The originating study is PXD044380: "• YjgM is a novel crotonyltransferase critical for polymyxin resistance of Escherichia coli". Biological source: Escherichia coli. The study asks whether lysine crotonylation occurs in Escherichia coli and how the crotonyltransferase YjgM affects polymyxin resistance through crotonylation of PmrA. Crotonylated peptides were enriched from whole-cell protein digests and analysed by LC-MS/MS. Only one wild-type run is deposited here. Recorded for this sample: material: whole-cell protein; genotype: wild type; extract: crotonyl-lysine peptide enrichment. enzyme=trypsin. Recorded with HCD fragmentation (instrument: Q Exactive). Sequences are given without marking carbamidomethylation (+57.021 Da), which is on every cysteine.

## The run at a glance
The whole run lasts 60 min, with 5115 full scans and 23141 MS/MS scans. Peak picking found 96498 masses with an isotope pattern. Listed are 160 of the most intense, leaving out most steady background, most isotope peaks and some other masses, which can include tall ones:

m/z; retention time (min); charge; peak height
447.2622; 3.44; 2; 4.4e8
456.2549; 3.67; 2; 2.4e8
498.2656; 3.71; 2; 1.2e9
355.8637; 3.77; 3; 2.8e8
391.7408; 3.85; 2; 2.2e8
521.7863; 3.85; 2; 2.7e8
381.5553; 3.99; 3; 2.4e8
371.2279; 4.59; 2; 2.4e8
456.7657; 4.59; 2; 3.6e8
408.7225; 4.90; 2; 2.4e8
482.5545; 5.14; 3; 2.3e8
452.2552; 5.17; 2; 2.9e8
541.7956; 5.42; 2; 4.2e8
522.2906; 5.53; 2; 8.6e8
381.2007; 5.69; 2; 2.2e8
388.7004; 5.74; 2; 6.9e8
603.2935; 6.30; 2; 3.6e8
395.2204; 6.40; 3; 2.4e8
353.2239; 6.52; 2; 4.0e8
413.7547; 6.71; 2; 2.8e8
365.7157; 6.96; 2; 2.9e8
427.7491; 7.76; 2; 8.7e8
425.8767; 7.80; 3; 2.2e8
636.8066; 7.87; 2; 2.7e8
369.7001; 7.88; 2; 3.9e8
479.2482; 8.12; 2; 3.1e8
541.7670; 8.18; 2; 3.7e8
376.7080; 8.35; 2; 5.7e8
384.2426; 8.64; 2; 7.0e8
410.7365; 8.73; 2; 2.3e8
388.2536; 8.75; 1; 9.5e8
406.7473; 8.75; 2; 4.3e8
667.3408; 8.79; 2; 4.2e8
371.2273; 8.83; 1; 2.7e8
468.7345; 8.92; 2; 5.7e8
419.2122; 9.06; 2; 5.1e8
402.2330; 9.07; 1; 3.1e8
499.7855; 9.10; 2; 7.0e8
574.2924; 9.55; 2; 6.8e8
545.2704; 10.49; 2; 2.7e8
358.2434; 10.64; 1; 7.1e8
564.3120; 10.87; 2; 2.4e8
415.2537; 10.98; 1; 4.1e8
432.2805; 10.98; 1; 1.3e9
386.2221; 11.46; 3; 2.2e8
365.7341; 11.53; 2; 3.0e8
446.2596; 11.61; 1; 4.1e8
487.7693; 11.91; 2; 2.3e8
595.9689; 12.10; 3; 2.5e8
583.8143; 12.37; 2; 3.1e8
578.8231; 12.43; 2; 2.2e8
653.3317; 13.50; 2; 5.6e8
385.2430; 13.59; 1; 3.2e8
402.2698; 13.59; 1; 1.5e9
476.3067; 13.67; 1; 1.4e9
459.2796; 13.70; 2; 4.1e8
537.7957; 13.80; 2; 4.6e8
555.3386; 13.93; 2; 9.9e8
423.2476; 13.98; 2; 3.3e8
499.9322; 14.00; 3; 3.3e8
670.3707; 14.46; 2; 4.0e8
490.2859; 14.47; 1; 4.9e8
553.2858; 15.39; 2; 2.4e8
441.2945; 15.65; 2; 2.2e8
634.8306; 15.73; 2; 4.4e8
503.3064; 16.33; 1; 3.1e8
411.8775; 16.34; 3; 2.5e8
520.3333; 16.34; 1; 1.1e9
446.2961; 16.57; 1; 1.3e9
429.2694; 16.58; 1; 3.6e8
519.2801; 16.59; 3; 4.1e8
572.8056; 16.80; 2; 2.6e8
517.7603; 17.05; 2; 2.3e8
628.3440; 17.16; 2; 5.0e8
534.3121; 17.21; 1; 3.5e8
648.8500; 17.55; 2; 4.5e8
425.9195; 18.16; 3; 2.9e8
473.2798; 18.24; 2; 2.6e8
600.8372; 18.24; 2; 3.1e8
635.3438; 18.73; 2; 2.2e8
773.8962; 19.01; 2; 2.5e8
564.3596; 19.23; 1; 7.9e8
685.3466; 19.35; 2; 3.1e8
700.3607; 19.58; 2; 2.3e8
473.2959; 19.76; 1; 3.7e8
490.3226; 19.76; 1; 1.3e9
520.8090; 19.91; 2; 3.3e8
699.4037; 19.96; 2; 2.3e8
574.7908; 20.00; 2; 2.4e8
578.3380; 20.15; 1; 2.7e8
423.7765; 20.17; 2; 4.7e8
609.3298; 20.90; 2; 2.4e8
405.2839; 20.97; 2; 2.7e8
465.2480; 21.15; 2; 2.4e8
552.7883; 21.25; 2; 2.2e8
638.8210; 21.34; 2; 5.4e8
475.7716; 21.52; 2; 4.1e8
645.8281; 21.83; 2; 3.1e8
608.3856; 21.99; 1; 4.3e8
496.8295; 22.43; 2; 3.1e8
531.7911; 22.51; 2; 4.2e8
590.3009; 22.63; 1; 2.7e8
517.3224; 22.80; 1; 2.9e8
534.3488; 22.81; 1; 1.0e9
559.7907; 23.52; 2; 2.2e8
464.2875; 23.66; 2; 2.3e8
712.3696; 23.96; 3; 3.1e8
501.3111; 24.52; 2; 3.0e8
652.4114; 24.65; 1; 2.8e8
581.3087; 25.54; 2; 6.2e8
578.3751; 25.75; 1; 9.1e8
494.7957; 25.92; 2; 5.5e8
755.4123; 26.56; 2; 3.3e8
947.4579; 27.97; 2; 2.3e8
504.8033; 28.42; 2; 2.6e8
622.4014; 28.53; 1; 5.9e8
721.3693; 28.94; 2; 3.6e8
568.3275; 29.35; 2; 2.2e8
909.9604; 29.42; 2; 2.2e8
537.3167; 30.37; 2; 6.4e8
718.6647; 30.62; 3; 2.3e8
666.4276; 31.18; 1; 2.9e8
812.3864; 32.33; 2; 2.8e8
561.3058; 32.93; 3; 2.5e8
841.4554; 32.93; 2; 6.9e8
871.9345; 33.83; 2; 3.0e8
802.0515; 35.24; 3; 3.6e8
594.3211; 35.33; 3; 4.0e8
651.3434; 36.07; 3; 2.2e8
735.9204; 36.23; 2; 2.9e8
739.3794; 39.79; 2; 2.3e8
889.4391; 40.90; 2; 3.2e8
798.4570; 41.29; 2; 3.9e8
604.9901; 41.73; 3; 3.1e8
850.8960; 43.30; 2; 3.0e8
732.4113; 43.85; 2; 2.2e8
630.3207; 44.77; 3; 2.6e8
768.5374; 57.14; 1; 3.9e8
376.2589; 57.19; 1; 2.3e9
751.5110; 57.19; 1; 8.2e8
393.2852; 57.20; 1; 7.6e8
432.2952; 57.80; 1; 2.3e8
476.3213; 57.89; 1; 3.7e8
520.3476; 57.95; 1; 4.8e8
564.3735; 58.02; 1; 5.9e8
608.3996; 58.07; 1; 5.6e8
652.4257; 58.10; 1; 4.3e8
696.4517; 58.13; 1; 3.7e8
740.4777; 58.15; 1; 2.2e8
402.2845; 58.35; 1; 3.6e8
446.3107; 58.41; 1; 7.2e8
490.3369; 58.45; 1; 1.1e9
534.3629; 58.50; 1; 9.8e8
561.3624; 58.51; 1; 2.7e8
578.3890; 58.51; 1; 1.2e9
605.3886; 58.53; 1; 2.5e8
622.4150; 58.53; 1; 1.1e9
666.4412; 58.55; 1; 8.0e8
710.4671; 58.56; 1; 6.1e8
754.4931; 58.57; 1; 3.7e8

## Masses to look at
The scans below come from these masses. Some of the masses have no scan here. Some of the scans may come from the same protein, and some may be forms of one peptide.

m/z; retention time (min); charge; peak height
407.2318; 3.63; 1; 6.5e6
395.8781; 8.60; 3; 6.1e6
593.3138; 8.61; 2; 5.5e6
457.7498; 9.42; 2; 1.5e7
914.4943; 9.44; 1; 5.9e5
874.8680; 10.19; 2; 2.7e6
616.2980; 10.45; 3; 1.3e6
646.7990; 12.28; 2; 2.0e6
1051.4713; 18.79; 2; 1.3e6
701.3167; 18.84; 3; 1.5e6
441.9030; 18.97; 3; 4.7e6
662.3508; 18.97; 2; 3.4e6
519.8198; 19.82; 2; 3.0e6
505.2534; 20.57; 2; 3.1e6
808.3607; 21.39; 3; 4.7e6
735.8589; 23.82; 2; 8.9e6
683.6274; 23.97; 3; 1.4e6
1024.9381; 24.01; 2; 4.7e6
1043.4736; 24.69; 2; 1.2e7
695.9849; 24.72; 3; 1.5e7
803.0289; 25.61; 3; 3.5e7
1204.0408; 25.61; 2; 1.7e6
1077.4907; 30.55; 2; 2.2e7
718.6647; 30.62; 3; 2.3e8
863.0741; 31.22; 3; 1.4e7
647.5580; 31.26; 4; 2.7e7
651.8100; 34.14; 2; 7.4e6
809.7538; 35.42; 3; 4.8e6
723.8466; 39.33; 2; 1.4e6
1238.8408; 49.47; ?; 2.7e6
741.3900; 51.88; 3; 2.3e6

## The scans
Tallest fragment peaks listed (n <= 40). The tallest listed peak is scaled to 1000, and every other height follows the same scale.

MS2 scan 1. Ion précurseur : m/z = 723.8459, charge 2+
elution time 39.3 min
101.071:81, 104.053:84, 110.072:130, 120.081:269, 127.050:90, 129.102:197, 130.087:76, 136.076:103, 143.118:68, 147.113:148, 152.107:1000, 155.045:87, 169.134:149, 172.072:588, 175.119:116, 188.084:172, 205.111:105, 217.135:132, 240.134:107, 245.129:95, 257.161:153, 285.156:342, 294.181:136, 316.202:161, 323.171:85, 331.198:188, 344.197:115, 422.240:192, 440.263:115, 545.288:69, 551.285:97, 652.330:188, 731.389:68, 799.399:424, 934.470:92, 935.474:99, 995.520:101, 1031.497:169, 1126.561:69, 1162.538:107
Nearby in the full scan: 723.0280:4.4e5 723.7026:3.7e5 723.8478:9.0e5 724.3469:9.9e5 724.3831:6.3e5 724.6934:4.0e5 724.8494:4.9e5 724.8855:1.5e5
Candidates: no confident match

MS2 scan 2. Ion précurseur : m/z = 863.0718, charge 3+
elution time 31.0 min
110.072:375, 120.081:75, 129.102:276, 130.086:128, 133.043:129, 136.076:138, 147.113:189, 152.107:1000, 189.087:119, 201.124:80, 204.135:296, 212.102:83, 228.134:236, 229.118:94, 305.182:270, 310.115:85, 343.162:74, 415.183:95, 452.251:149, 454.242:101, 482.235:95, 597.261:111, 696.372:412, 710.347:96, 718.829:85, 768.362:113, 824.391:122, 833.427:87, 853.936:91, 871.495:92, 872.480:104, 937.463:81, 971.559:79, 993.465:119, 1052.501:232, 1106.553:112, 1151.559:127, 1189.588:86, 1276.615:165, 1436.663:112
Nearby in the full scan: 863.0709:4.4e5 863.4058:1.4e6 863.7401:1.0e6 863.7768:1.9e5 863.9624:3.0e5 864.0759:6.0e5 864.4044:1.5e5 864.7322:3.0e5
Candidates:
- STVGHDLNLDVCSK[+68.0262]CHPFFTGK (0.99)
Fragment matches: y1 at 147.113, y2 at 204.135, y3 at 305.182, y4 at 452.251, y6 at 696.372, y7 at 833.427, y8 at 993.465, y9 at 1189.588, y10 at 1276.615, y11²⁺ at 718.829, y12²⁺ at 768.362, b2 at 189.087, b5 at 482.235, b6 at 597.261, b7 at 710.347, b8 at 824.391, b10 at 1052.501, b11 at 1151.559, y1-H2O at 129.102, y1-NH3 at 130.086, a5 at 454.242, internal TV at 201.124, internal LN at 228.134, internal DL at 229.118, internal GHD at 310.115, internal DLN at 343.162, imm H at 110.072, imm F at 120.081, imm C(cam) at 133.043

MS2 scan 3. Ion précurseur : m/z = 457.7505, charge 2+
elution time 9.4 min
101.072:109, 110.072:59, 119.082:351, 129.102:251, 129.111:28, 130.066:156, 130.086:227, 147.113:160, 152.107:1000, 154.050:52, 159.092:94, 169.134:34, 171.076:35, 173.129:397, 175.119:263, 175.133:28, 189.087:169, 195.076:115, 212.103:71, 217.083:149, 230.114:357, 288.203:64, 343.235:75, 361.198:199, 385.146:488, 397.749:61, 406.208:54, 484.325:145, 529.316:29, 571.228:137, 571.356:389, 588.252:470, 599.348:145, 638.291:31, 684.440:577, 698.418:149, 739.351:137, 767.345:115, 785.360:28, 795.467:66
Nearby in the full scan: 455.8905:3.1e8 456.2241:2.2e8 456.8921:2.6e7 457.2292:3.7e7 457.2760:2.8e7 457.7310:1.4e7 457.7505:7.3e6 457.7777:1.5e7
Candidates:
- SEVDLK[+68.0262]R (0.90)
Fragment matches: y1 at 175.119, y3 at 484.325, y4 at 599.348, y5 at 698.418, b2 at 217.083, a2 at 189.087

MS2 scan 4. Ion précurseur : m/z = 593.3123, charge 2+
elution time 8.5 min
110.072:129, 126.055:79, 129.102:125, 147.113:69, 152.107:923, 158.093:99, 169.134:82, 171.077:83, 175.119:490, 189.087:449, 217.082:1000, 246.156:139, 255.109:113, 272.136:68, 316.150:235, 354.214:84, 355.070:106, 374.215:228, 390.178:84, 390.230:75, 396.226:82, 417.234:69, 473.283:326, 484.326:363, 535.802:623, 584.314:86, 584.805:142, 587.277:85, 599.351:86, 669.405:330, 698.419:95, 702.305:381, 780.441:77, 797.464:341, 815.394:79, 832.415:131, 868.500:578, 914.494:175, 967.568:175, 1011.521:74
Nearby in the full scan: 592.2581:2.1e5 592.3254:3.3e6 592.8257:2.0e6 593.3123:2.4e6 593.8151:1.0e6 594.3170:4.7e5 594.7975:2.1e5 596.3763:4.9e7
Relative to scan 3, this peptide measures about 271.12 Da heavier. Shared peaks include that scan's y1, y3, y4 and y5.
Candidates:
- DRSEVDLK[+68.0262]R (0.99)
Fragment matches: y1 at 175.119, y3 at 484.326, y4 at 599.351, y5 at 698.419, y7 at 914.494, y8²⁺ at 535.802, b2 at 272.136, b5 at 587.277, b6 at 702.305, b7 at 815.394, b8 at 1011.521, y1-NH3 at 158.093, y2-NH3 at 354.214, b2-NH3 at 255.109, p-H2O²⁺ at 584.314, p-NH3²⁺ at 584.805, internal SEV at 316.150

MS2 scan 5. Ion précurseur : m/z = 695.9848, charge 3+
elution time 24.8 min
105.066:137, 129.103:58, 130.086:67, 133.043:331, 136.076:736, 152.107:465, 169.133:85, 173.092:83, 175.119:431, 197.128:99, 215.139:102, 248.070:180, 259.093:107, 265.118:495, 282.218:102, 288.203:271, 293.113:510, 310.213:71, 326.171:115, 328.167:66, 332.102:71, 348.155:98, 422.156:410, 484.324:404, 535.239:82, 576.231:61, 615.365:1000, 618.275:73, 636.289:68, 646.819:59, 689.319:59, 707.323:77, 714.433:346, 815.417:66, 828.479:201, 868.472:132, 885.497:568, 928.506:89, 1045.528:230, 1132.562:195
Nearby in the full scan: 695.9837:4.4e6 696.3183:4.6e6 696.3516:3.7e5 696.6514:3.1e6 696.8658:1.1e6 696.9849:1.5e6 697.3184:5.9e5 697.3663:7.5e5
Candidates:
- YEEITASCSCGNVMK[+68.0262]IR (0.99)
Fragment matches: y1 at 175.119, y2 at 288.203, y3 at 484.324, y4 at 615.365, y5 at 714.433, y6 at 828.479, y7 at 885.497, y8 at 1045.528, y9 at 1132.562, b2 at 293.113, b3 at 422.156, b4 at 535.239, b5 at 636.289, b6 at 707.323, y7-NH3 at 868.472, b5-H2O at 618.275, b6-H2O at 689.319, a2 at 265.118, internal TA at 173.092, internal IT-H2O at 197.128, internal IT at 215.139, internal SC at 248.070, internal EE at 259.093, internal K[+68.0262]I-CO at 282.218, internal K[+68.0262]I at 310.213, internal MK[+68.0262] at 328.167, internal CGN at 332.102, imm C(cam) at 133.043, imm Y at 136.076

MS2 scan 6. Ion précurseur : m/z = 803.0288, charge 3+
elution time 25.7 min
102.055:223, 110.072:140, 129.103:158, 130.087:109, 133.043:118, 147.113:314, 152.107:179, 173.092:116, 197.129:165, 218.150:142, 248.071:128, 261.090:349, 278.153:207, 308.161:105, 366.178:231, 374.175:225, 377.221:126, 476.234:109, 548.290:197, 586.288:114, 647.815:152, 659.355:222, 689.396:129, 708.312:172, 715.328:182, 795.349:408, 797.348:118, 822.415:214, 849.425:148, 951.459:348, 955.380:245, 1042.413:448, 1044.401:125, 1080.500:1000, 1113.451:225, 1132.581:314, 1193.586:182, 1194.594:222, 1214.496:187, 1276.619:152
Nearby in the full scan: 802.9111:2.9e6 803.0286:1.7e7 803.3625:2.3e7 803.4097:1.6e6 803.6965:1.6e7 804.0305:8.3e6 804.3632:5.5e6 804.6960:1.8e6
Candidates:
- DIHPK[+68.0262]YEEITASCSCGNVMK (0.99)
Fragment matches: y1 at 147.113, y2 at 278.153, y3 at 377.221, y5 at 548.290, y6 at 708.312, y7 at 795.349, y8 at 955.380, y9 at 1042.413, y10 at 1113.451, y11 at 1214.496, b3 at 366.178, b5 at 659.355, b6 at 822.415, b7 at 951.459, b7²⁺ at 476.234, b8 at 1080.500, b9 at 1193.586, b10²⁺ at 647.815, y1-H2O at 129.103, y1-NH3 at 130.087, b10-H2O at 1276.619, p-NH3³⁺ at 797.348, internal TA at 173.092, internal SC at 248.071, internal PK[+68.0262]YE at 586.288, internal PK[+68.0262]YEE at 715.328, imm E at 102.055, imm H at 110.072, imm C(cam) at 133.043, b9 M+1 at 1194.594

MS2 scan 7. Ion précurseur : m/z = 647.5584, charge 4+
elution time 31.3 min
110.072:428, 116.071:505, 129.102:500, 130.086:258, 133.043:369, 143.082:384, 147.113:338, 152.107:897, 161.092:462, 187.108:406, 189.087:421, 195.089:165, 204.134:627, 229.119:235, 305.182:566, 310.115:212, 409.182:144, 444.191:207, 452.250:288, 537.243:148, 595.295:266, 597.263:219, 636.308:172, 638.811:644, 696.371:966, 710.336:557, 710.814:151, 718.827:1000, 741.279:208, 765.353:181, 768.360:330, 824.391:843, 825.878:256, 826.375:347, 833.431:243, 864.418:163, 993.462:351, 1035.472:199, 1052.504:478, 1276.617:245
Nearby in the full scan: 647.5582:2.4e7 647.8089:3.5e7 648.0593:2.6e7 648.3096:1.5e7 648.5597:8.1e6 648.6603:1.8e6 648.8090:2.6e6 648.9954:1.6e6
Same neutral mass as scan 2, at another charge and at about the same time. The peaks in common include scan 2's y3, y4, y6, y7, y8, y10, y11²⁺ and y12²⁺.
Candidates:
- STVGHDLNLDVCSK[+68.0262]CHPFFTGK (0.99)
Fragment matches: y1 at 147.113, y2 at 204.134, y3 at 305.182, y4 at 452.250, y6 at 696.371, y7 at 833.431, y8 at 993.462, y9²⁺ at 595.295, y10 at 1276.617, y10²⁺ at 638.811, y11²⁺ at 718.827, y12²⁺ at 768.360, y13²⁺ at 825.878, b2 at 189.087, b6 at 597.263, b8 at 824.391, b10 at 1052.504, y1-H2O at 129.102, y1-NH3 at 130.086, y2-NH3 at 187.108, b10-NH3 at 1035.472, a2 at 161.092, internal GH at 195.089, internal DL at 229.119, internal GHD at 310.115, internal VGHD at 409.182, internal CSK[+68.0262] at 444.191, imm H at 110.072, imm C(cam) at 133.043, y13²⁺ M+1 at 826.375

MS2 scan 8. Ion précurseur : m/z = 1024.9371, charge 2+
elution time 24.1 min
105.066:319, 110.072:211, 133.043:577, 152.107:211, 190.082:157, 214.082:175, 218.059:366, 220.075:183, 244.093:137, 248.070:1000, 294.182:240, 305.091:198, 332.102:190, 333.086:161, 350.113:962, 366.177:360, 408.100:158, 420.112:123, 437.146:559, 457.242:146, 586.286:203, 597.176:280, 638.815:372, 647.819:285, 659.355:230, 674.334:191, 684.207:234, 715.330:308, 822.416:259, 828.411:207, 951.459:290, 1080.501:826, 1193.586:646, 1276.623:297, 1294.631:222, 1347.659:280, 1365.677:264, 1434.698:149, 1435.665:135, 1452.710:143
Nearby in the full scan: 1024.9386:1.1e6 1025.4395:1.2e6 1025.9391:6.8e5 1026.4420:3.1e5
Compared with scan 6, this peptide measures about 358.20 Da lighter. The peaks in common include that scan's b3, b5, b6, b7, b8, b9 and b10²⁺. Shifted by that mass: scan 6's y5 to 190.082 (y2 here), y6 to 350.113 (y3 here), y7 to 437.146 (y4 here), y8 to 597.176 (y5 here), y9 to 684.207 (y6 here).
Candidates:
- DIHPK[+68.0262]YEEITASCSCGN (0.90)
Fragment matches: y2 at 190.082, y3 at 350.113, y4 at 437.146, y5 at 597.176, y6 at 684.207, b3 at 366.177, b5 at 659.355, b6 at 822.416, b7 at 951.459, b8 at 1080.501, b9 at 1193.586, b10 at 1294.631, b10²⁺ at 647.819, b11 at 1365.677, b12 at 1452.710, y3-H2O at 332.102, y3-NH3 at 333.086, b10-H2O at 1276.623, b10-H2O²⁺ at 638.815, b11-H2O at 1347.659, b11-H2O²⁺ at 674.334, b12-H2O at 1434.698, b12-NH3 at 1435.665, internal CG at 218.059, internal SC-CO at 220.075, internal SC at 248.070, internal PK[+68.0262] at 294.182, internal SCG at 305.091, internal CSC at 408.100, internal PK[+68.0262]Y at 457.242, internal PK[+68.0262]YE at 586.286, internal PK[+68.0262]YEE at 715.330, internal PK[+68.0262]YEEI at 828.411, imm H at 110.072, imm C(cam) at 133.043

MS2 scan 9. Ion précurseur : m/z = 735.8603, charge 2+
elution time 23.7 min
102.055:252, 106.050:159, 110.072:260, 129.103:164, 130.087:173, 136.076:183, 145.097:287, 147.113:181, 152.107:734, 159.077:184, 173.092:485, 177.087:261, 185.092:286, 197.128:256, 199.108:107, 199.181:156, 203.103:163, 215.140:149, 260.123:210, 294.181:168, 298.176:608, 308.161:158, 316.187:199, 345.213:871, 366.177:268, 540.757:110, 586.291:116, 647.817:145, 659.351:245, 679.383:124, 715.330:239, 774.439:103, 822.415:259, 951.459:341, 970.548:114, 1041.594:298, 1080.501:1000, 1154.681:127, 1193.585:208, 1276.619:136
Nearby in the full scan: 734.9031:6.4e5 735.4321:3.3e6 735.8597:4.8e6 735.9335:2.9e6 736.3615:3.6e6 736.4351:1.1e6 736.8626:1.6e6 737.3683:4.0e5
Against scan 8, this peptide measures about 578.15 Da lighter. Shared peaks include scan 8's b3, b5, b6, b7, b8, b9 and b10²⁺. Moved by the same mass: that scan's y6 to 106.050 (y1 here).
Candidates:
- DIHPK[+68.0262]YEEITAS (0.90)
Fragment matches: y1 at 106.050, y2 at 177.087, b3 at 366.177, b5 at 659.351, b6 at 822.415, b7 at 951.459, b8 at 1080.501, b8²⁺ at 540.757, b9 at 1193.585, b10²⁺ at 647.817, y2-H2O at 159.077, y3-H2O at 260.123, b10-H2O at 1276.619, internal PK[+68.0262]YE at 586.291, internal PK[+68.0262]YEE at 715.330, imm E at 102.055, imm H at 110.072, imm Y at 136.076

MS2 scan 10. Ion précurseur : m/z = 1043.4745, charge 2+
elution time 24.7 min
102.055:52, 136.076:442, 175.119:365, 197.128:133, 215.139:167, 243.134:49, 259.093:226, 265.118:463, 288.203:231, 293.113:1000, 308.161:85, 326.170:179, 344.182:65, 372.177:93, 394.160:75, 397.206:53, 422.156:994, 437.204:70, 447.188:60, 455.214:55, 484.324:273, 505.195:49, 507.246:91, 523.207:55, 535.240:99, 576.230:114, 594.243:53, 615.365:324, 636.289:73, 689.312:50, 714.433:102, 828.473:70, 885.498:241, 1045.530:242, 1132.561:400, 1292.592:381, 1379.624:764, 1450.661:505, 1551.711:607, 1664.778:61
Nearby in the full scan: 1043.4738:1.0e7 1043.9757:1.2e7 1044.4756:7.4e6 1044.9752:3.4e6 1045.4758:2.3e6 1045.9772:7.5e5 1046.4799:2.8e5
Same neutral mass as scan 5, at another charge and at about the same time. Recurring here: that scan's y2, y3, y4, y5, y6, y7, y8 and y9.
Candidates:
- YEEITASCSCGNVMK[+68.0262]IR (0.99)
Fragment matches: y1 at 175.119, y2 at 288.203, y3 at 484.324, y4 at 615.365, y5 at 714.433, y6 at 828.473, y7 at 885.498, y8 at 1045.530, y9 at 1132.561, y10 at 1292.592, y11 at 1379.624, y12 at 1450.661, y13 at 1551.711, y14 at 1664.778, b2 at 293.113, b3 at 422.156, b4 at 535.240, b5 at 636.289, b6-H2O at 689.312, a2 at 265.118, a3 at 394.160, a4 at 507.246, internal IT-H2O at 197.128, internal IT at 215.139, internal EI at 243.134, internal EE at 259.093, internal EIT-H2O at 326.170, internal EIT at 344.182, internal EEI at 372.177, imm E at 102.055, imm Y at 136.076

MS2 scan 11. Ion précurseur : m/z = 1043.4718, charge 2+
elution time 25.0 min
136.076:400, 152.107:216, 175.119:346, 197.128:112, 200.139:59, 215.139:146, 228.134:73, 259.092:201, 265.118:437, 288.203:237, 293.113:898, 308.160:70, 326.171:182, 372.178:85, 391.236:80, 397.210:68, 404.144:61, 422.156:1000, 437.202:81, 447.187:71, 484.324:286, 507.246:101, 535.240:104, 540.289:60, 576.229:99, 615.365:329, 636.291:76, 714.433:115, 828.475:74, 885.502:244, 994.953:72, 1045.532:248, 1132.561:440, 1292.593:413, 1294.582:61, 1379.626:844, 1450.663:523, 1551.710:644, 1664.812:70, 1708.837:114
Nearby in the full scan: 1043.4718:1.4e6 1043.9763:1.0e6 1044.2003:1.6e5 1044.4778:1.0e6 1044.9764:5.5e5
The same neutral mass as scan 5, in a different charge state and at about the same time. Shared peaks include that scan's y2, y3, y4, y5, y6, y7, y8 and y9.
Candidates:
- YEEITASCSCGNVMK[+68.0262]IR (0.99)
Fragment matches: y1 at 175.119, y2 at 288.203, y3 at 484.324, y4 at 615.365, y5 at 714.433, y6 at 828.475, y7 at 885.502, y8 at 1045.532, y9 at 1132.561, y10 at 1292.593, y11 at 1379.626, y12 at 1450.663, y13 at 1551.710, b2 at 293.113, b3 at 422.156, b4 at 535.240, b5 at 636.291, b3-H2O at 404.144, a2 at 265.118, a4 at 507.246, internal IT-H2O at 197.128, internal IT at 215.139, internal EE at 259.092, internal EEI at 372.178, imm Y at 136.076

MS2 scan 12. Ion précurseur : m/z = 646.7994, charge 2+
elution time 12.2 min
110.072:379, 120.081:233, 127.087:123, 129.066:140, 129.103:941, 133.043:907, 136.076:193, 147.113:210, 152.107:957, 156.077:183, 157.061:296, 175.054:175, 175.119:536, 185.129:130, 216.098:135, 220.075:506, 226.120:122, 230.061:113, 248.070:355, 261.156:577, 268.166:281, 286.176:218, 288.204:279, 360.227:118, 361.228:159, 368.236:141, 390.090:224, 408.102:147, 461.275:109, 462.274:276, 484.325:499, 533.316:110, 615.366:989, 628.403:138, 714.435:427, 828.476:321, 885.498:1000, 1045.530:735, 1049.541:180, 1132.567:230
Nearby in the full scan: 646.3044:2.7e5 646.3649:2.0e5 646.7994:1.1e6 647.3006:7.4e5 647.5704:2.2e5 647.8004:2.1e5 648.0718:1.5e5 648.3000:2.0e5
Against scan 11, the neutral mass is about 793.34 Da lighter. The peaks in common include that scan's y2, y3, y4, y5, y6, y7, y8 and y9.
Candidates:
- CSCGNVMK[+68.0262]IR (0.90)
Fragment matches: y1 at 175.119, y2 at 288.204, y3 at 484.325, y4 at 615.366, y5 at 714.435, y6 at 828.476, y7 at 885.498, y8 at 1045.530, y9 at 1132.567, b2 at 248.070, b3 at 408.102, b2-H2O at 230.061, b3-H2O at 390.090, a1 at 133.043, a2 at 220.075

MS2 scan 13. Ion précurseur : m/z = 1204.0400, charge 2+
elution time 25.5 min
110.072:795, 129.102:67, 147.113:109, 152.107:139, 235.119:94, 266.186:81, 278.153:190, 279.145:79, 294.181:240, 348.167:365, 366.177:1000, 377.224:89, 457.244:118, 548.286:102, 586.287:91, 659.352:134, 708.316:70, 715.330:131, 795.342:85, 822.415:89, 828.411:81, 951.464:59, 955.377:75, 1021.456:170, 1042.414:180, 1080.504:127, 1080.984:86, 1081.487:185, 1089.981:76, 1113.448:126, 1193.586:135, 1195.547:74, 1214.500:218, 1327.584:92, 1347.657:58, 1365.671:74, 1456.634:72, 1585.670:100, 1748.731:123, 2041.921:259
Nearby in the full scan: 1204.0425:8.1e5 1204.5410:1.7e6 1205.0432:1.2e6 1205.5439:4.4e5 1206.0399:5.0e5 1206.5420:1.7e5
The same neutral mass as scan 6, in a different charge state and at about the same time. Recurring here: scan 6's y3, y5, y6, y7, y8, y9, y10 and y11.
Candidates:
- DIHPK[+68.0262]YEEITASCSCGNVMK (0.99)
Fragment matches: y1 at 147.113, y2 at 278.153, y3 at 377.224, y5 at 548.286, y6 at 708.316, y7 at 795.342, y8 at 955.377, y9 at 1042.414, y10 at 1113.448, y11 at 1214.500, y12 at 1327.584, y13 at 1456.634, y14 at 1585.670, y15 at 1748.731, y17 at 2041.921, y17²⁺ at 1021.456, y18²⁺ at 1089.981, b3 at 366.177, b5 at 659.352, b6 at 822.415, b7 at 951.464, b8 at 1080.504, b9 at 1193.586, b11 at 1365.671, y1-H2O at 129.102, y18-H2O²⁺ at 1080.984, b3-H2O at 348.167, b11-H2O at 1347.657, internal HP at 235.119, internal PK[+68.0262]-CO at 266.186, internal PK[+68.0262] at 294.181, internal PK[+68.0262]Y at 457.244, internal PK[+68.0262]YE at 586.287, internal PK[+68.0262]YEE at 715.330, internal PK[+68.0262]YEEI at 828.411, imm H at 110.072, y18-H2O²⁺ M+1 at 1081.487

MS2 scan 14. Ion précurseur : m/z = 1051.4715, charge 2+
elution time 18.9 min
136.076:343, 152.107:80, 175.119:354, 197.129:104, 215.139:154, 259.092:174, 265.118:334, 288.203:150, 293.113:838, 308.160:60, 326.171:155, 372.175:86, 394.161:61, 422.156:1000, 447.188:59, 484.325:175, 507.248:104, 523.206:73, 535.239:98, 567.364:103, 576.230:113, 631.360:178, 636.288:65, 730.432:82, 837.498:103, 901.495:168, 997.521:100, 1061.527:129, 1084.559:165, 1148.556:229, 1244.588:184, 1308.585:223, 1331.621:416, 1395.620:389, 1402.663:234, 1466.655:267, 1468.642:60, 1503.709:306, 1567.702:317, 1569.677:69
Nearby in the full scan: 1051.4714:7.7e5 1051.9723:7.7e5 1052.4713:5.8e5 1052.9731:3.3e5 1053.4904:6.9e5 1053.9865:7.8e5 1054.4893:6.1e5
Against scan 10, this peptide measures about 15.99 Da heavier. The peaks in common include that scan's b2, b3, b4, b5, y1, y2 and y3. Moved by the same mass: that scan's y4 to 631.360, y5 to 730.432, y7 to 901.495, y8 to 1061.527, y9 to 1148.556.
Candidates:
- YEEITASCSCGNVM[+15.9949]K[+68.0262]IR (0.99)
Fragment matches: y1 at 175.119, y2 at 288.203, y3 at 484.325, y4 at 631.360, y5 at 730.432, y7 at 901.495, y8 at 1061.527, y9 at 1148.556, y10 at 1308.585, y11 at 1395.620, y12 at 1466.655, y13 at 1567.702, b2 at 293.113, b3 at 422.156, b4 at 535.239, b5 at 636.288, y4-CH4SO at 567.364, y7-CH4SO at 837.498, y8-CH4SO at 997.521, y9-CH4SO at 1084.559, y10-CH4SO at 1244.588, y11-CH4SO at 1331.621, y12-CH4SO at 1402.663, y13-CH4SO at 1503.709, a2 at 265.118, a3 at 394.161, a4 at 507.248, internal IT-H2O at 197.129, internal IT at 215.139, internal EE at 259.092, internal EEI at 372.175, imm Y at 136.076

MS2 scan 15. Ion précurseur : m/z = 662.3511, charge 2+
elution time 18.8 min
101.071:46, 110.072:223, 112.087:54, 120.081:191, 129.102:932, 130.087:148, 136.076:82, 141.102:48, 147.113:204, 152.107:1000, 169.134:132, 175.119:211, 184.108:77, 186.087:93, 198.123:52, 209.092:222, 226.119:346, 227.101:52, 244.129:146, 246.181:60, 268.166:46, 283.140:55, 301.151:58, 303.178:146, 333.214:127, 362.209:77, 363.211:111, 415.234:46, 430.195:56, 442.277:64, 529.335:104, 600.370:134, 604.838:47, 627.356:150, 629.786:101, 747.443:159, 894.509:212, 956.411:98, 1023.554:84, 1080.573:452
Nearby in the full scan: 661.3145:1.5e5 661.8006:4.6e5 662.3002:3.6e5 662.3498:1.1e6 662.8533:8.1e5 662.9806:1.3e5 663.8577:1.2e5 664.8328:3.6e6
Candidates:
- DKGEFFAK[+68.0262]SVK (0.99)
Fragment matches: y1 at 147.113, y2 at 246.181, y3 at 333.214, y4 at 529.335, y5 at 600.370, y6 at 747.443, y7 at 894.509, y8 at 1023.554, y9 at 1080.573, y10²⁺ at 604.838, b2 at 244.129, b3 at 301.151, b4 at 430.195, y1-H2O at 129.102, y1-NH3 at 130.087, b2-H2O at 226.119, b2-NH3 at 227.101, b3-H2O at 283.140, internal FAK[+68.0262] at 415.234, imm F at 120.081

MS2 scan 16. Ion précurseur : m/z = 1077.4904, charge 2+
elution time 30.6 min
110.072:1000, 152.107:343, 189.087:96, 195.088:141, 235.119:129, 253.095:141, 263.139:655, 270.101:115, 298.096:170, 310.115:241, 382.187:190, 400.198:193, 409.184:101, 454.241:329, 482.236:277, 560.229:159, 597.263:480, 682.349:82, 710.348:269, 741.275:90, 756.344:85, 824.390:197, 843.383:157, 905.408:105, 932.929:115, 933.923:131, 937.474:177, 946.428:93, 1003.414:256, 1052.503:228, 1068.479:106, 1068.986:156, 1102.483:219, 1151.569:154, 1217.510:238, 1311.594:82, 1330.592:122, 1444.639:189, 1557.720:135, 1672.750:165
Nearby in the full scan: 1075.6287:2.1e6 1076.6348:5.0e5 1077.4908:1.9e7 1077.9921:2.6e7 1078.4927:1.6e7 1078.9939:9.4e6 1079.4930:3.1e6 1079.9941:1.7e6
Relative to scan 2, this peptide measures about 433.23 Da lighter. Shared peaks include scan 2's b2, b5, b6, b7, b8, b10 and b11. Moved by the same mass: that scan's y6 to 263.139 (y2 here), y7 to 400.198 (y3 here), y8 to 560.229 (y4 here), y9 to 756.344 (y5 here), y10 to 843.383 (y6 here).
Candidates:
- STVGHDLNLDVCSK[+68.0262]CHPF (0.90)
Fragment matches: y2 at 263.139, y3 at 400.198, y4 at 560.229, y5 at 756.344, y6 at 843.383, y7 at 1003.414, y8 at 1102.483, y9 at 1217.510, y10 at 1330.592, y11 at 1444.639, y12 at 1557.720, y13 at 1672.750, y14²⁺ at 905.408, y15²⁺ at 933.923, b2 at 189.087, b5 at 482.236, b6 at 597.263, b7 at 710.348, b8 at 824.390, b9 at 937.474, b10 at 1052.503, b11 at 1151.569, b12 at 1311.594, b16²⁺ at 946.428, y3-H2O at 382.187, a5 at 454.241, a7 at 682.349, p-H2O²⁺ at 1068.479, p-NH3²⁺ at 1068.986, internal GH at 195.088, internal HP at 235.119, internal HD at 253.095, internal CH-CO at 270.101, internal CH at 298.096, internal GHD at 310.115, internal VGHD at 409.184, imm H at 110.072

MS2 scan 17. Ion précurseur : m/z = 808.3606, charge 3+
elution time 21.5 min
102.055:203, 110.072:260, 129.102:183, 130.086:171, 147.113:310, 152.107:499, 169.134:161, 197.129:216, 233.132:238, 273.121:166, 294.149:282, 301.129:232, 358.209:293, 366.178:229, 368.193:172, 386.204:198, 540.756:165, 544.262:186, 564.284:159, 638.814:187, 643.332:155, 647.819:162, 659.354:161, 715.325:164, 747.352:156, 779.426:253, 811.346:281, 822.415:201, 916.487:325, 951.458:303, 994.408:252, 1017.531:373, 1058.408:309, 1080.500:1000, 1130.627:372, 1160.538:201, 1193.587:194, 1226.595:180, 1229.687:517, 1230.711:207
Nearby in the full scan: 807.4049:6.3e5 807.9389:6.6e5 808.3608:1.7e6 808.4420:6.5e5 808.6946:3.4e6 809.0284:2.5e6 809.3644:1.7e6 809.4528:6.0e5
Compared with scan 13, this peptide measures about 15.99 Da heavier. Recurring here: scan 13's b3, b5, b6, b7, b8, b9 and y1. Shifted by that mass: that scan's y2 to 294.149, y5 to 564.284, y7 to 811.346, y9 to 1058.408.
Candidates:
- DIHPK[+68.0262]YEEITASCSCGNVM[+15.9949]K (0.99)
Fragment matches: y1 at 147.113, y2 at 294.149, y5 at 564.284, y7 at 811.346, y9 at 1058.408, b3 at 366.178, b5 at 659.354, b6 at 822.415, b7 at 951.458, b8 at 1080.500, b8²⁺ at 540.756, b9 at 1193.587, b10²⁺ at 647.819, y1-H2O at 129.102, y1-NH3 at 130.086, y7-CH4SO at 747.352, y9-CH4SO at 994.408, b10-H2O²⁺ at 638.814, imm E at 102.055, imm H at 110.072

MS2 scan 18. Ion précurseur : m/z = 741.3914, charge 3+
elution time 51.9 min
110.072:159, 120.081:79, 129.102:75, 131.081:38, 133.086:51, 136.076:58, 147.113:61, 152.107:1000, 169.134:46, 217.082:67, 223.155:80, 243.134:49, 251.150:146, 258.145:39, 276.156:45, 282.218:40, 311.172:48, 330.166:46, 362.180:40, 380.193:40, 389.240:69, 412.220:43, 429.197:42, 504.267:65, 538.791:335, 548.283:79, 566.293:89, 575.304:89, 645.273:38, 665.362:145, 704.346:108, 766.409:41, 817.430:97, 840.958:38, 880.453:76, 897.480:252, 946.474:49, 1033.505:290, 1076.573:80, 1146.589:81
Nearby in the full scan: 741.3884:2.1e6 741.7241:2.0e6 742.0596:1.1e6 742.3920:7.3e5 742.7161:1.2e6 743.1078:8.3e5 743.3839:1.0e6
Candidates:
- HLESVVTNK[+68.0262]ISEIEADLEK (0.99)
Fragment matches: y1 at 147.113, y2 at 276.156, y3 at 389.240, y4 at 504.267, y5 at 575.304, y6 at 704.346, y7 at 817.430, y8 at 946.474, y9 at 1033.505, y10 at 1146.589, b2 at 251.150, b3 at 380.193, b5 at 566.293, b6 at 665.362, b7 at 766.409, b8 at 880.453, b9 at 1076.573, b9²⁺ at 538.791, y1-H2O at 129.102, y2-H2O at 258.145, b3-H2O at 362.180, b5-H2O at 548.283, a2 at 223.155, internal ES at 217.082, internal LE at 243.134, internal NK[+68.0262] at 311.172, internal LES at 330.166, internal TNK[+68.0262] at 412.220, internal IEAD at 429.197, imm H at 110.072

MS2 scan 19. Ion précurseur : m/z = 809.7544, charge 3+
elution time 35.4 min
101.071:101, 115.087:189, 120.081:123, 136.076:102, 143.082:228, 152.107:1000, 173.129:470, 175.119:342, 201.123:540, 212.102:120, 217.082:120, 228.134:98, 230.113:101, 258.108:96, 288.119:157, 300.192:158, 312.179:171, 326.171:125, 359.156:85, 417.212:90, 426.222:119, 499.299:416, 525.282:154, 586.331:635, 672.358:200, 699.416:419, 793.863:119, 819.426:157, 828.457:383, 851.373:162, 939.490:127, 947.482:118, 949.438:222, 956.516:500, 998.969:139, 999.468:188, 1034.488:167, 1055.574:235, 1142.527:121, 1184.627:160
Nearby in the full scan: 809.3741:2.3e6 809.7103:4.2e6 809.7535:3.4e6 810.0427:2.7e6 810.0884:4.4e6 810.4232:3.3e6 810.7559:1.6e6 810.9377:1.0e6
Candidates:
- TVVADGVGQGYK[+68.0262]EVQEISPNLR (0.90)
Fragment matches: y1 at 175.119, y4 at 499.299, y5 at 586.331, y6 at 699.416, y7 at 828.457, y8 at 956.516, y10 at 1184.627, b2 at 201.123, b3 at 300.192, y8-NH3 at 939.490, a2 at 173.129, internal PN at 212.102, internal VQ at 228.134, internal QE-CO at 230.113, internal QE at 258.108, internal K[+68.0262]E at 326.171, internal GYK[+68.0262] at 417.212, imm Q at 101.071, imm Y at 136.076

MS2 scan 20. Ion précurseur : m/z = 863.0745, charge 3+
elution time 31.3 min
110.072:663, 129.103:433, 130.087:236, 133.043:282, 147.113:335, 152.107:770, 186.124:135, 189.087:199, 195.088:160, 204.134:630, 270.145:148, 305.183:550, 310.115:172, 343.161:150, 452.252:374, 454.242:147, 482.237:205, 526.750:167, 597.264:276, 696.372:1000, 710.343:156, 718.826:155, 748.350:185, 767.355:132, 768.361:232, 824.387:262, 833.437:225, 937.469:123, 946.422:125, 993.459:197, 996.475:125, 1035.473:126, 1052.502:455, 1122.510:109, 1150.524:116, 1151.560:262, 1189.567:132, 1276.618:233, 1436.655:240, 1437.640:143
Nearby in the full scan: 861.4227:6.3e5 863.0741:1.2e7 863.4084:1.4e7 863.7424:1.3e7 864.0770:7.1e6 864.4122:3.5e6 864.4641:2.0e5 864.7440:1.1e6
The same neutral mass as scan 7, in a different charge state and at about the same time. The peaks in common include scan 7's y3, y4, y6, y7, y8, y10, y11²⁺ and y12²⁺.
Candidates:
- STVGHDLNLDVCSK[+68.0262]CHPFFTGK (0.99)
Fragment matches: y1 at 147.113, y2 at 204.134, y3 at 305.183, y4 at 452.252, y6 at 696.372, y7 at 833.437, y8 at 993.459, y9 at 1189.567, y10 at 1276.618, y11 at 1436.655, y11²⁺ at 718.826, y12²⁺ at 768.361, y19²⁺ at 1150.524, y19³⁺ at 767.355, b2 at 189.087, b5 at 482.237, b6 at 597.264, b7 at 710.343, b8 at 824.387, b9 at 937.469, b10 at 1052.502, b10²⁺ at 526.750, b11 at 1151.560, b16²⁺ at 946.422, y1-H2O at 129.103, y1-NH3 at 130.087, y2-H2O at 186.124, b3-H2O at 270.145, b10-NH3 at 1035.473, a5 at 454.242, internal GH at 195.088, internal GHD at 310.115, internal DLN at 343.161, imm H at 110.072, imm C(cam) at 133.043

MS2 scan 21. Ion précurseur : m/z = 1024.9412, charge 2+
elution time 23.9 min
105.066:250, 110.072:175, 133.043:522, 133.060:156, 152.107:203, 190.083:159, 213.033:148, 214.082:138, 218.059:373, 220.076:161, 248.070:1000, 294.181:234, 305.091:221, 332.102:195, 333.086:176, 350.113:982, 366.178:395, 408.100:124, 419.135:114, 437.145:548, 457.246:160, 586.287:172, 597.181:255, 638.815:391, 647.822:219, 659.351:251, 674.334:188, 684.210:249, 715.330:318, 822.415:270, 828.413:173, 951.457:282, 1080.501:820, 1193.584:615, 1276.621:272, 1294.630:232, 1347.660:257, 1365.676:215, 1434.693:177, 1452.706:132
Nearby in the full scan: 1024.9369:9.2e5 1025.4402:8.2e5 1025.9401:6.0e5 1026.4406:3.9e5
Same precursor as scan 8 and at about the same time. Recurring here: scan 8's b10²⁺, b11, b12, y2, y3, y4, y5 and y6.
Candidates:
- DIHPK[+68.0262]YEEITASCSCGN (0.90)
Fragment matches: y1 at 133.060, y2 at 190.083, y3 at 350.113, y4 at 437.145, y5 at 597.181, y6 at 684.210, b3 at 366.178, b5 at 659.351, b6 at 822.415, b7 at 951.457, b8 at 1080.501, b9 at 1193.584, b10 at 1294.630, b10²⁺ at 647.822, b11 at 1365.676, b12 at 1452.706, y3-H2O at 332.102, y3-NH3 at 333.086, y4-H2O at 419.135, b10-H2O at 1276.621, b10-H2O²⁺ at 638.815, b11-H2O at 1347.660, b11-H2O²⁺ at 674.334, b12-H2O at 1434.693, internal CG at 218.059, internal SC-CO at 220.076, internal SC at 248.070, internal PK[+68.0262] at 294.181, internal SCG at 305.091, internal CSC at 408.100, internal PK[+68.0262]Y at 457.246, internal PK[+68.0262]YE at 586.287, internal PK[+68.0262]YEE at 715.330, internal PK[+68.0262]YEEI at 828.413, imm H at 110.072, imm C(cam) at 133.043

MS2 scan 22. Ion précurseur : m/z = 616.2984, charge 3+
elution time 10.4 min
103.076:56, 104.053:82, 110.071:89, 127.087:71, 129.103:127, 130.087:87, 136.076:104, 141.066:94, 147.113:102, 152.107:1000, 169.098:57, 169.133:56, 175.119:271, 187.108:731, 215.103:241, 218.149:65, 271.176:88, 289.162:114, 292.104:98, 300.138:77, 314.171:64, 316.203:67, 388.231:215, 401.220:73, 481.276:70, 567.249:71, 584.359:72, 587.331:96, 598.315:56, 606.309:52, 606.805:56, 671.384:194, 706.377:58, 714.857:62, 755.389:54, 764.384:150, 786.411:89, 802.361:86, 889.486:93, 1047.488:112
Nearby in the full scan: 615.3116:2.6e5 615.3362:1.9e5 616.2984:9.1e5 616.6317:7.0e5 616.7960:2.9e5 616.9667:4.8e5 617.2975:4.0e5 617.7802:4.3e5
Candidates: no peptide assigned

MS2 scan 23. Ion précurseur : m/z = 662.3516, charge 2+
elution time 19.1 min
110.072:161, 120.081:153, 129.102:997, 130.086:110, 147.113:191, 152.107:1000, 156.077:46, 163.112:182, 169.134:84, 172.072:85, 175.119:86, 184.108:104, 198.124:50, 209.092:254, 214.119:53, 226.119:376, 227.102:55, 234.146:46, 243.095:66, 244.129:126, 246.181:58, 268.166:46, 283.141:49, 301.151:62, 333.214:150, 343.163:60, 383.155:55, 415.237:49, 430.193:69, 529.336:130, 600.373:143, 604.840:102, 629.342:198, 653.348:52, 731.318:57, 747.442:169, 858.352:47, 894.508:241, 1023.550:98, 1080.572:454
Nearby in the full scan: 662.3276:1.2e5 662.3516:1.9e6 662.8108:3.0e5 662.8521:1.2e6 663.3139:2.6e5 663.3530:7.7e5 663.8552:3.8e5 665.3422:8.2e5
Same precursor as scan 15 and at about the same time. The peaks in common include that scan's y3, y4, y5, y6, y7, y8, y9 and y10²⁺.
Candidates:
- DKGEFFAK[+68.0262]SVK (0.99)
Fragment matches: y1 at 147.113, y2 at 246.181, y3 at 333.214, y4 at 529.336, y5 at 600.373, y6 at 747.442, y7 at 894.508, y8 at 1023.550, y9 at 1080.572, y10²⁺ at 604.840, b2 at 244.129, b3 at 301.151, b4 at 430.193, y1-H2O at 129.102, y1-NH3 at 130.086, b2-H2O at 226.119, b2-NH3 at 227.102, b3-H2O at 283.141, p-H2O²⁺ at 653.348, internal AK[+68.0262] at 268.166, internal FAK[+68.0262] at 415.237, imm F at 120.081

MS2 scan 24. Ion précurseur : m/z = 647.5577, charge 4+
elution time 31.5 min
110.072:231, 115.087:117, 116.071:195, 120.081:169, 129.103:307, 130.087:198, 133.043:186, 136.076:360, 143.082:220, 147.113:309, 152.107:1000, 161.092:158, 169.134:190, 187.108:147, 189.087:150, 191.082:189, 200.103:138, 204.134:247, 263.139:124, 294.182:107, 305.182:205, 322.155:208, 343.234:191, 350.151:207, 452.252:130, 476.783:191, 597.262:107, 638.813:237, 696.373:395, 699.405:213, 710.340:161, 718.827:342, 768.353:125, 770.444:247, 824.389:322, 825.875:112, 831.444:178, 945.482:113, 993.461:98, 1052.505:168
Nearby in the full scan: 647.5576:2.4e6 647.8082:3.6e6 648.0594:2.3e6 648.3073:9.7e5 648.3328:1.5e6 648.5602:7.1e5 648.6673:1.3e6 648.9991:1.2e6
The same neutral mass as scan 20, at another charge and at about the same time. Recurring here: scan 20's y1, y2, y3, y4, y6, y8, y11²⁺ and y12²⁺.
Candidates:
- STVGHDLNLDVCSK[+68.0262]CHPFFTGK (0.99)
Fragment matches: y1 at 147.113, y2 at 204.134, y3 at 305.182, y4 at 452.252, y6 at 696.373, y8 at 993.461, y10²⁺ at 638.813, y11²⁺ at 718.827, y12²⁺ at 768.353, y13²⁺ at 825.875, b2 at 189.087, b6 at 597.262, b8 at 824.389, b10 at 1052.505, y1-H2O at 129.103, y1-NH3 at 130.087, y2-NH3 at 187.108, a2 at 161.092, imm H at 110.072, imm F at 120.081, imm C(cam) at 133.043

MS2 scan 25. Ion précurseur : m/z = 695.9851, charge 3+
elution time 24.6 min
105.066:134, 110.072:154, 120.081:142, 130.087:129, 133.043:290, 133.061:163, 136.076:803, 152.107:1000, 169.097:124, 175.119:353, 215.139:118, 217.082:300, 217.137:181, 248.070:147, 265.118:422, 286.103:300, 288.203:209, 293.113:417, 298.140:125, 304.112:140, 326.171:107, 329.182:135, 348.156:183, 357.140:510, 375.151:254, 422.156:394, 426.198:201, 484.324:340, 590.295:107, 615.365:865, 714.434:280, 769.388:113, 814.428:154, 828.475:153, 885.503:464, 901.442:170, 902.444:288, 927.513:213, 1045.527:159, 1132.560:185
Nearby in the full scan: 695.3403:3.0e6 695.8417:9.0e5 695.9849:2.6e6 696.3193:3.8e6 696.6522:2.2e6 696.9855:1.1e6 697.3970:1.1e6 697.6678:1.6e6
Same precursor as scan 5 and at about the same time. Recurring here: that scan's y2, y3, y4, y5, y6, y7, y8 and y9.
Candidates:
- YEEITASCSCGNVMK[+68.0262]IR (0.99)
Fragment matches: y1 at 175.119, y2 at 288.203, y3 at 484.324, y4 at 615.365, y5 at 714.434, y6 at 828.475, y7 at 885.503, y8 at 1045.527, y9 at 1132.560, b2 at 293.113, b3 at 422.156, a2 at 265.118, internal IT at 215.139, internal SC at 248.070, imm C(cam) at 133.043, imm Y at 136.076

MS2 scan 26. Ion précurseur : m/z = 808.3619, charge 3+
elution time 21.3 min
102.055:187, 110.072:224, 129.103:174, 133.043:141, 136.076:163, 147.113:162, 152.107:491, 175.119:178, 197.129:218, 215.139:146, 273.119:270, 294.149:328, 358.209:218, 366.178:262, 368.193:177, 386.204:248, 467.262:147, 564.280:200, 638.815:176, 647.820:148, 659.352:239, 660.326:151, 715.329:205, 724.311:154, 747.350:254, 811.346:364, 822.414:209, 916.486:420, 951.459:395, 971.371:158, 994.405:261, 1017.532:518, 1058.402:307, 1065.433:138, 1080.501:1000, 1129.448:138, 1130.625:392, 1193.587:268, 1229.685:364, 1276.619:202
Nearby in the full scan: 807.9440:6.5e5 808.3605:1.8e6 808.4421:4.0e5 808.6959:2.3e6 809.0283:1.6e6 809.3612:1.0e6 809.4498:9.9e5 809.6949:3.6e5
The same precursor as scan 17 and at about the same time. The peaks in common include scan 17's b8, b9, b10²⁺, y1, y2, y5, y7 and y9.
Candidates:
- DIHPK[+68.0262]YEEITASCSCGNVM[+15.9949]K (0.99)
Fragment matches: y1 at 147.113, y2 at 294.149, y5 at 564.280, y6 at 724.311, y7 at 811.346, y8 at 971.371, y9 at 1058.402, y10 at 1129.448, b3 at 366.178, b5 at 659.352, b6 at 822.414, b7 at 951.459, b8 at 1080.501, b9 at 1193.587, b10²⁺ at 647.820, y1-H2O at 129.103, y7-CH4SO at 747.350, y9-CH4SO at 994.405, b10-H2O at 1276.619, b10-H2O²⁺ at 638.815, internal IT-H2O at 197.129, internal IT at 215.139, internal PK[+68.0262]YEE at 715.329, imm E at 102.055, imm H at 110.072, imm C(cam) at 133.043, imm Y at 136.076

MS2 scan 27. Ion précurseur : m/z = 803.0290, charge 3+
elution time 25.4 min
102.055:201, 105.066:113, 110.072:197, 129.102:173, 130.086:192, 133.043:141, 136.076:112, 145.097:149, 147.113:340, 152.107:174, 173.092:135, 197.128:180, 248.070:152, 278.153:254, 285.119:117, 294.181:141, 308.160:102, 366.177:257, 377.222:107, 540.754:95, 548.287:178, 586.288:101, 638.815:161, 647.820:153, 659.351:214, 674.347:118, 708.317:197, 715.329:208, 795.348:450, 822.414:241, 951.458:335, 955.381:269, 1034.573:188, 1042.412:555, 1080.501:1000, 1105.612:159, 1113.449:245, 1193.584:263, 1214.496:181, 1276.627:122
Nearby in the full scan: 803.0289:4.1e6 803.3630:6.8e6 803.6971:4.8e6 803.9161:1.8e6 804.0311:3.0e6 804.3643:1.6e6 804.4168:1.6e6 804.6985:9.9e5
The same neutral mass as scan 13, in a different charge state and at about the same time. Shared peaks include that scan's y3, y5, y6, y7, y8, y9, y10 and y11.
Candidates:
- DIHPK[+68.0262]YEEITASCSCGNVMK (0.99)
Fragment matches: y1 at 147.113, y2 at 278.153, y3 at 377.222, y5 at 548.287, y6 at 708.317, y7 at 795.348, y8 at 955.381, y9 at 1042.412, y10 at 1113.449, y11 at 1214.496, b3 at 366.177, b5 at 659.351, b6 at 822.414, b7 at 951.458, b8 at 1080.501, b8²⁺ at 540.754, b9 at 1193.584, b10²⁺ at 647.820, y1-H2O at 129.102, y1-NH3 at 130.086, b10-H2O at 1276.627, b10-H2O²⁺ at 638.815, internal TA-CO at 145.097, internal TA at 173.092, internal SC at 248.070, internal PK[+68.0262] at 294.181, internal PK[+68.0262]YE at 586.288, internal PK[+68.0262]YEE at 715.329, imm E at 102.055, imm H at 110.072, imm C(cam) at 133.043, imm Y at 136.076

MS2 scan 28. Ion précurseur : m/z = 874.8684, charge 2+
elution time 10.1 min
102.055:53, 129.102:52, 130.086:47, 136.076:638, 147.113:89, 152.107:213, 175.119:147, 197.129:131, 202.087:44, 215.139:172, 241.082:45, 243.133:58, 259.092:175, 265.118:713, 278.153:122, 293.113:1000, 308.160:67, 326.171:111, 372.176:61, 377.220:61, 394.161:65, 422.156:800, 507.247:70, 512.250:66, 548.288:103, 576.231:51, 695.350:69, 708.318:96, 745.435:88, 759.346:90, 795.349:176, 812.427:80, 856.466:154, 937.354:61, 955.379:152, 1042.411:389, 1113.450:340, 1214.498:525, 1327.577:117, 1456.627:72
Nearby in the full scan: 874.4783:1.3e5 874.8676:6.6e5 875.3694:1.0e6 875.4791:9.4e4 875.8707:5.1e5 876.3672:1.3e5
Relative to scan 11, the neutral mass is about 337.21 Da lighter. The peaks in common include that scan's b2 and b3. Moved by the same mass: that scan's y3 to 147.113 (y1 here), y4 to 278.153 (y2 here), y5 to 377.220 (y3 here), y7 to 548.288 (y5 here), y8 to 708.318 (y6 here).
Candidates:
- YEEITASCSCGNVMK (0.99)
Fragment matches: y1 at 147.113, y2 at 278.153, y3 at 377.220, y5 at 548.288, y6 at 708.318, y7 at 795.349, y8 at 955.379, y9 at 1042.411, y10 at 1113.450, y11 at 1214.498, y12 at 1327.577, y13 at 1456.627, b2 at 293.113, b3 at 422.156, y1-H2O at 129.102, y1-NH3 at 130.086, a2 at 265.118, a3 at 394.161, internal IT-H2O at 197.129, internal IT at 215.139, internal EE-H2O at 241.082, internal EI at 243.133, internal EE at 259.092, internal EEI at 372.176, imm E at 102.055, imm Y at 136.076

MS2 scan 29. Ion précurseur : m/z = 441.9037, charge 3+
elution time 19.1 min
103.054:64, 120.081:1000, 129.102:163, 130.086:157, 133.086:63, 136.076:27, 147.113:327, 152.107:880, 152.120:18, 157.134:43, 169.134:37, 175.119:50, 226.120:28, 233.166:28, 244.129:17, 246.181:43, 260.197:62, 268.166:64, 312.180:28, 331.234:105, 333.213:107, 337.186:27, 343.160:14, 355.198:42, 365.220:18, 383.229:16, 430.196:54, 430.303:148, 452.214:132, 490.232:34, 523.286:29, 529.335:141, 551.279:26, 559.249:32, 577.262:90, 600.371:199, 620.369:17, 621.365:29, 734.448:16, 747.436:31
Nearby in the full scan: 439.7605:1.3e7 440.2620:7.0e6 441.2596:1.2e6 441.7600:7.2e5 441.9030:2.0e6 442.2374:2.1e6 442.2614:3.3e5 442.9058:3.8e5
The same neutral mass as scan 23, at another charge and at about the same time. The peaks in common include scan 23's b2, b4, y1, y2, y3, y4, y5 and y6.
Candidates:
- DKGEFFAK[+68.0262]SVK (0.99)
Fragment matches: y1 at 147.113, y2 at 246.181, y3 at 333.213, y4 at 529.335, y5 at 600.371, y6 at 747.436, b2 at 244.129, b4 at 430.196, b5 at 577.262, y1-H2O at 129.102, y1-NH3 at 130.086, y6-H2O²⁺ at 365.220, b2-H2O at 226.120, b5-H2O at 559.249, internal AK[+68.0262] at 268.166, internal AK[+68.0262]S-H2O at 337.186, internal AK[+68.0262]S at 355.198, internal K[+68.0262]SV at 383.229, imm F at 120.081

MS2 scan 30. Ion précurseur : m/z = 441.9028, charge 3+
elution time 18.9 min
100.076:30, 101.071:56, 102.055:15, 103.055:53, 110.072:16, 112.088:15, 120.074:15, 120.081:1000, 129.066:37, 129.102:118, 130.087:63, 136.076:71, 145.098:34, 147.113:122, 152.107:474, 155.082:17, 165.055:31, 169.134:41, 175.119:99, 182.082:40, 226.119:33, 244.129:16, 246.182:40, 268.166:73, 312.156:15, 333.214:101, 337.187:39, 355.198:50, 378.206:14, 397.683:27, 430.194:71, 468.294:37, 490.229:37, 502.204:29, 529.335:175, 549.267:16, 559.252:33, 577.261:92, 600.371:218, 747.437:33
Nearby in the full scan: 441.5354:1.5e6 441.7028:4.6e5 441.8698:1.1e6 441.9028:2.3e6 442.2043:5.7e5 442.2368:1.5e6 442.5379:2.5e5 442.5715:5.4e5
Same neutral mass as scan 15, in a different charge state and at about the same time. The peaks in common include scan 15's b2, b4, y1, y2, y3, y4, y5 and y6.
Candidates:
- DKGEFFAK[+68.0262]SVK (0.99)
Fragment matches: y1 at 147.113, y2 at 246.182, y3 at 333.214, y4 at 529.335, y5 at 600.371, y6 at 747.437, b2 at 244.129, b4 at 430.194, b5 at 577.261, y1-H2O at 129.102, y1-NH3 at 130.087, b2-H2O at 226.119, b5-H2O at 559.252, a5 at 549.267, internal AK[+68.0262] at 268.166, internal AK[+68.0262]S-H2O at 337.187, internal AK[+68.0262]S at 355.198, imm E at 102.055, imm F at 120.081

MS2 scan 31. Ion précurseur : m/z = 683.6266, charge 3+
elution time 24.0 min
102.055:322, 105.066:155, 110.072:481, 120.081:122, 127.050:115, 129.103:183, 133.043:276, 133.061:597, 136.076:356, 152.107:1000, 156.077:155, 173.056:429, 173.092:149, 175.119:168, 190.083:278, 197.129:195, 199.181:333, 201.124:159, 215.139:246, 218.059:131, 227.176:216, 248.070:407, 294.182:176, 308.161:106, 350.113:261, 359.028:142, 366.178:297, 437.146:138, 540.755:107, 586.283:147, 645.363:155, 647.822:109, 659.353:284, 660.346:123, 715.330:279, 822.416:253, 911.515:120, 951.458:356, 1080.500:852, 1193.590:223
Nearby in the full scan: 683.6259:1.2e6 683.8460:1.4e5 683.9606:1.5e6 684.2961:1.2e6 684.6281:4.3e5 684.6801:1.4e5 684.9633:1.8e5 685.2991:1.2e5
Same neutral mass as scan 8, at another charge and at about the same time. The peaks in common include that scan's b6, b7, b8, b9, b10²⁺, y2, y3 and y4.
Candidates:
- DIHPK[+68.0262]YEEITASCSCGN (0.90)
Fragment matches: y1 at 133.061, y2 at 190.083, y3 at 350.113, y4 at 437.146, b3 at 366.178, b5 at 659.353, b6 at 822.416, b7 at 951.458, b8 at 1080.500, b8²⁺ at 540.755, b9 at 1193.590, b10²⁺ at 647.822, y2-NH3 at 173.056, a2 at 201.124, internal TA at 173.092, internal IT-H2O at 197.129, internal IT at 215.139, internal CG at 218.059, internal SC at 248.070, internal PK[+68.0262] at 294.182, internal PK[+68.0262]YEE at 715.330, imm E at 102.055, imm H at 110.072, imm C(cam) at 133.043, imm Y at 136.076

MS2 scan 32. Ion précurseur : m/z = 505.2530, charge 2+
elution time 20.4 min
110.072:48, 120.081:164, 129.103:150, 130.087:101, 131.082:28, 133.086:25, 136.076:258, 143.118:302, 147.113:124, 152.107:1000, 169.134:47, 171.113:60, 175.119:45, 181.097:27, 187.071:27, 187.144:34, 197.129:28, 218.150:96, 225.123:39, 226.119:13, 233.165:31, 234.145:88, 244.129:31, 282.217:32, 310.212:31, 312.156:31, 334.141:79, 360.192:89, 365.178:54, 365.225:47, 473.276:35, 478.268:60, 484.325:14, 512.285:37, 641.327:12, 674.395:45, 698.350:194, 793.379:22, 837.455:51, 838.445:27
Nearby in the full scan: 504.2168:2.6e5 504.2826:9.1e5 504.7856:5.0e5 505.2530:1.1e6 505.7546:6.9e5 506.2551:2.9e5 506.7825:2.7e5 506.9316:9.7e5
Candidates:
- DK[+68.0262]GEFFAK (0.99)
Fragment matches: y1 at 147.113, y2 at 218.150, y4 at 512.285, y5 at 641.327, y6 at 698.350, b2 at 312.156, y1-H2O at 129.103, y1-NH3 at 130.087, internal GEF at 334.141, imm F at 120.081

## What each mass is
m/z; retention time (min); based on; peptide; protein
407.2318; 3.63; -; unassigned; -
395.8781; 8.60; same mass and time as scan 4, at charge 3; DRSEVDLK[+68.0262]R; yaeH
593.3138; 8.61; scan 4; DRSEVDLK[+68.0262]R; yaeH
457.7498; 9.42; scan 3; SEVDLK[+68.0262]R; yaeH
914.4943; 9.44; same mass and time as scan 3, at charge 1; SEVDLK[+68.0262]R; yaeH
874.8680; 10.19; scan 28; YEEITASCSCGNVMK; rpmE
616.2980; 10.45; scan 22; unassigned; -
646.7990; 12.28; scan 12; CSCGNVMK[+68.0262]IR; rpmE
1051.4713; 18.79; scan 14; YEEITASCSCGNVM[+15.9949]K[+68.0262]IR; rpmE
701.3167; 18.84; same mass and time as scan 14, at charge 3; YEEITASCSCGNVM[+15.9949]K[+68.0262]IR; rpmE
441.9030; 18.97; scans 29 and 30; DKGEFFAK[+68.0262]SVK; yaeH
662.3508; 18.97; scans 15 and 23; DKGEFFAK[+68.0262]SVK; yaeH
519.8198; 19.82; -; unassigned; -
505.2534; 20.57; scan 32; DK[+68.0262]GEFFAK; yaeH
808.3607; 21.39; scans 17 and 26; DIHPK[+68.0262]YEEITASCSCGNVM[+15.9949]K; rpmE
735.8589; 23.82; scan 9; DIHPK[+68.0262]YEEITAS; rpmE
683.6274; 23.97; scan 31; DIHPK[+68.0262]YEEITASCSCGN; rpmE
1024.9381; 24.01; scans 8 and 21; DIHPK[+68.0262]YEEITASCSCGN; rpmE
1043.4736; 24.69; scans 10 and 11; YEEITASCSCGNVMK[+68.0262]IR; rpmE
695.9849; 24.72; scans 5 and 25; YEEITASCSCGNVMK[+68.0262]IR; rpmE
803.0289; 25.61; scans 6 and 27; DIHPK[+68.0262]YEEITASCSCGNVMK; rpmE
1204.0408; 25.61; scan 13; DIHPK[+68.0262]YEEITASCSCGNVMK; rpmE
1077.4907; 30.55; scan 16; STVGHDLNLDVCSK[+68.0262]CHPF; rpmE
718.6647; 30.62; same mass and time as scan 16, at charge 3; STVGHDLNLDVCSK[+68.0262]CHPF; rpmE
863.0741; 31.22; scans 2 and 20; STVGHDLNLDVCSK[+68.0262]CHPFFTGK; rpmE
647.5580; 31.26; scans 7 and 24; STVGHDLNLDVCSK[+68.0262]CHPFFTGK; rpmE
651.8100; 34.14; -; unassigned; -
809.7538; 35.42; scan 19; TVVADGVGQGYK[+68.0262]EVQEISPNLR; yaeH
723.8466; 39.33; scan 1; unassigned; -
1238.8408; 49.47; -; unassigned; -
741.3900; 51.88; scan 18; HLESVVTNK[+68.0262]ISEIEADLEK; yaeH

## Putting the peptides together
- Scans 2, 5, 6, 7, 8, 9, 10, 11, 12, 13, 14, 16, 17, 20, 21, 24, 25, 26, 27, 28 and 31: 8 peptides of Large ribosomal subunit protein bL31 (rpmE, P0A7N0). These scans cover residues 4-47 of its 70 residues.
- Scans 3, 4, 15, 18, 19, 23, 29, 30 and 32: 6 peptides of UPF0325 protein YaeH (yaeH, P62769). These scans cover residues 37-47, 56-77, 90-98 and 106-124 of its 128 residues.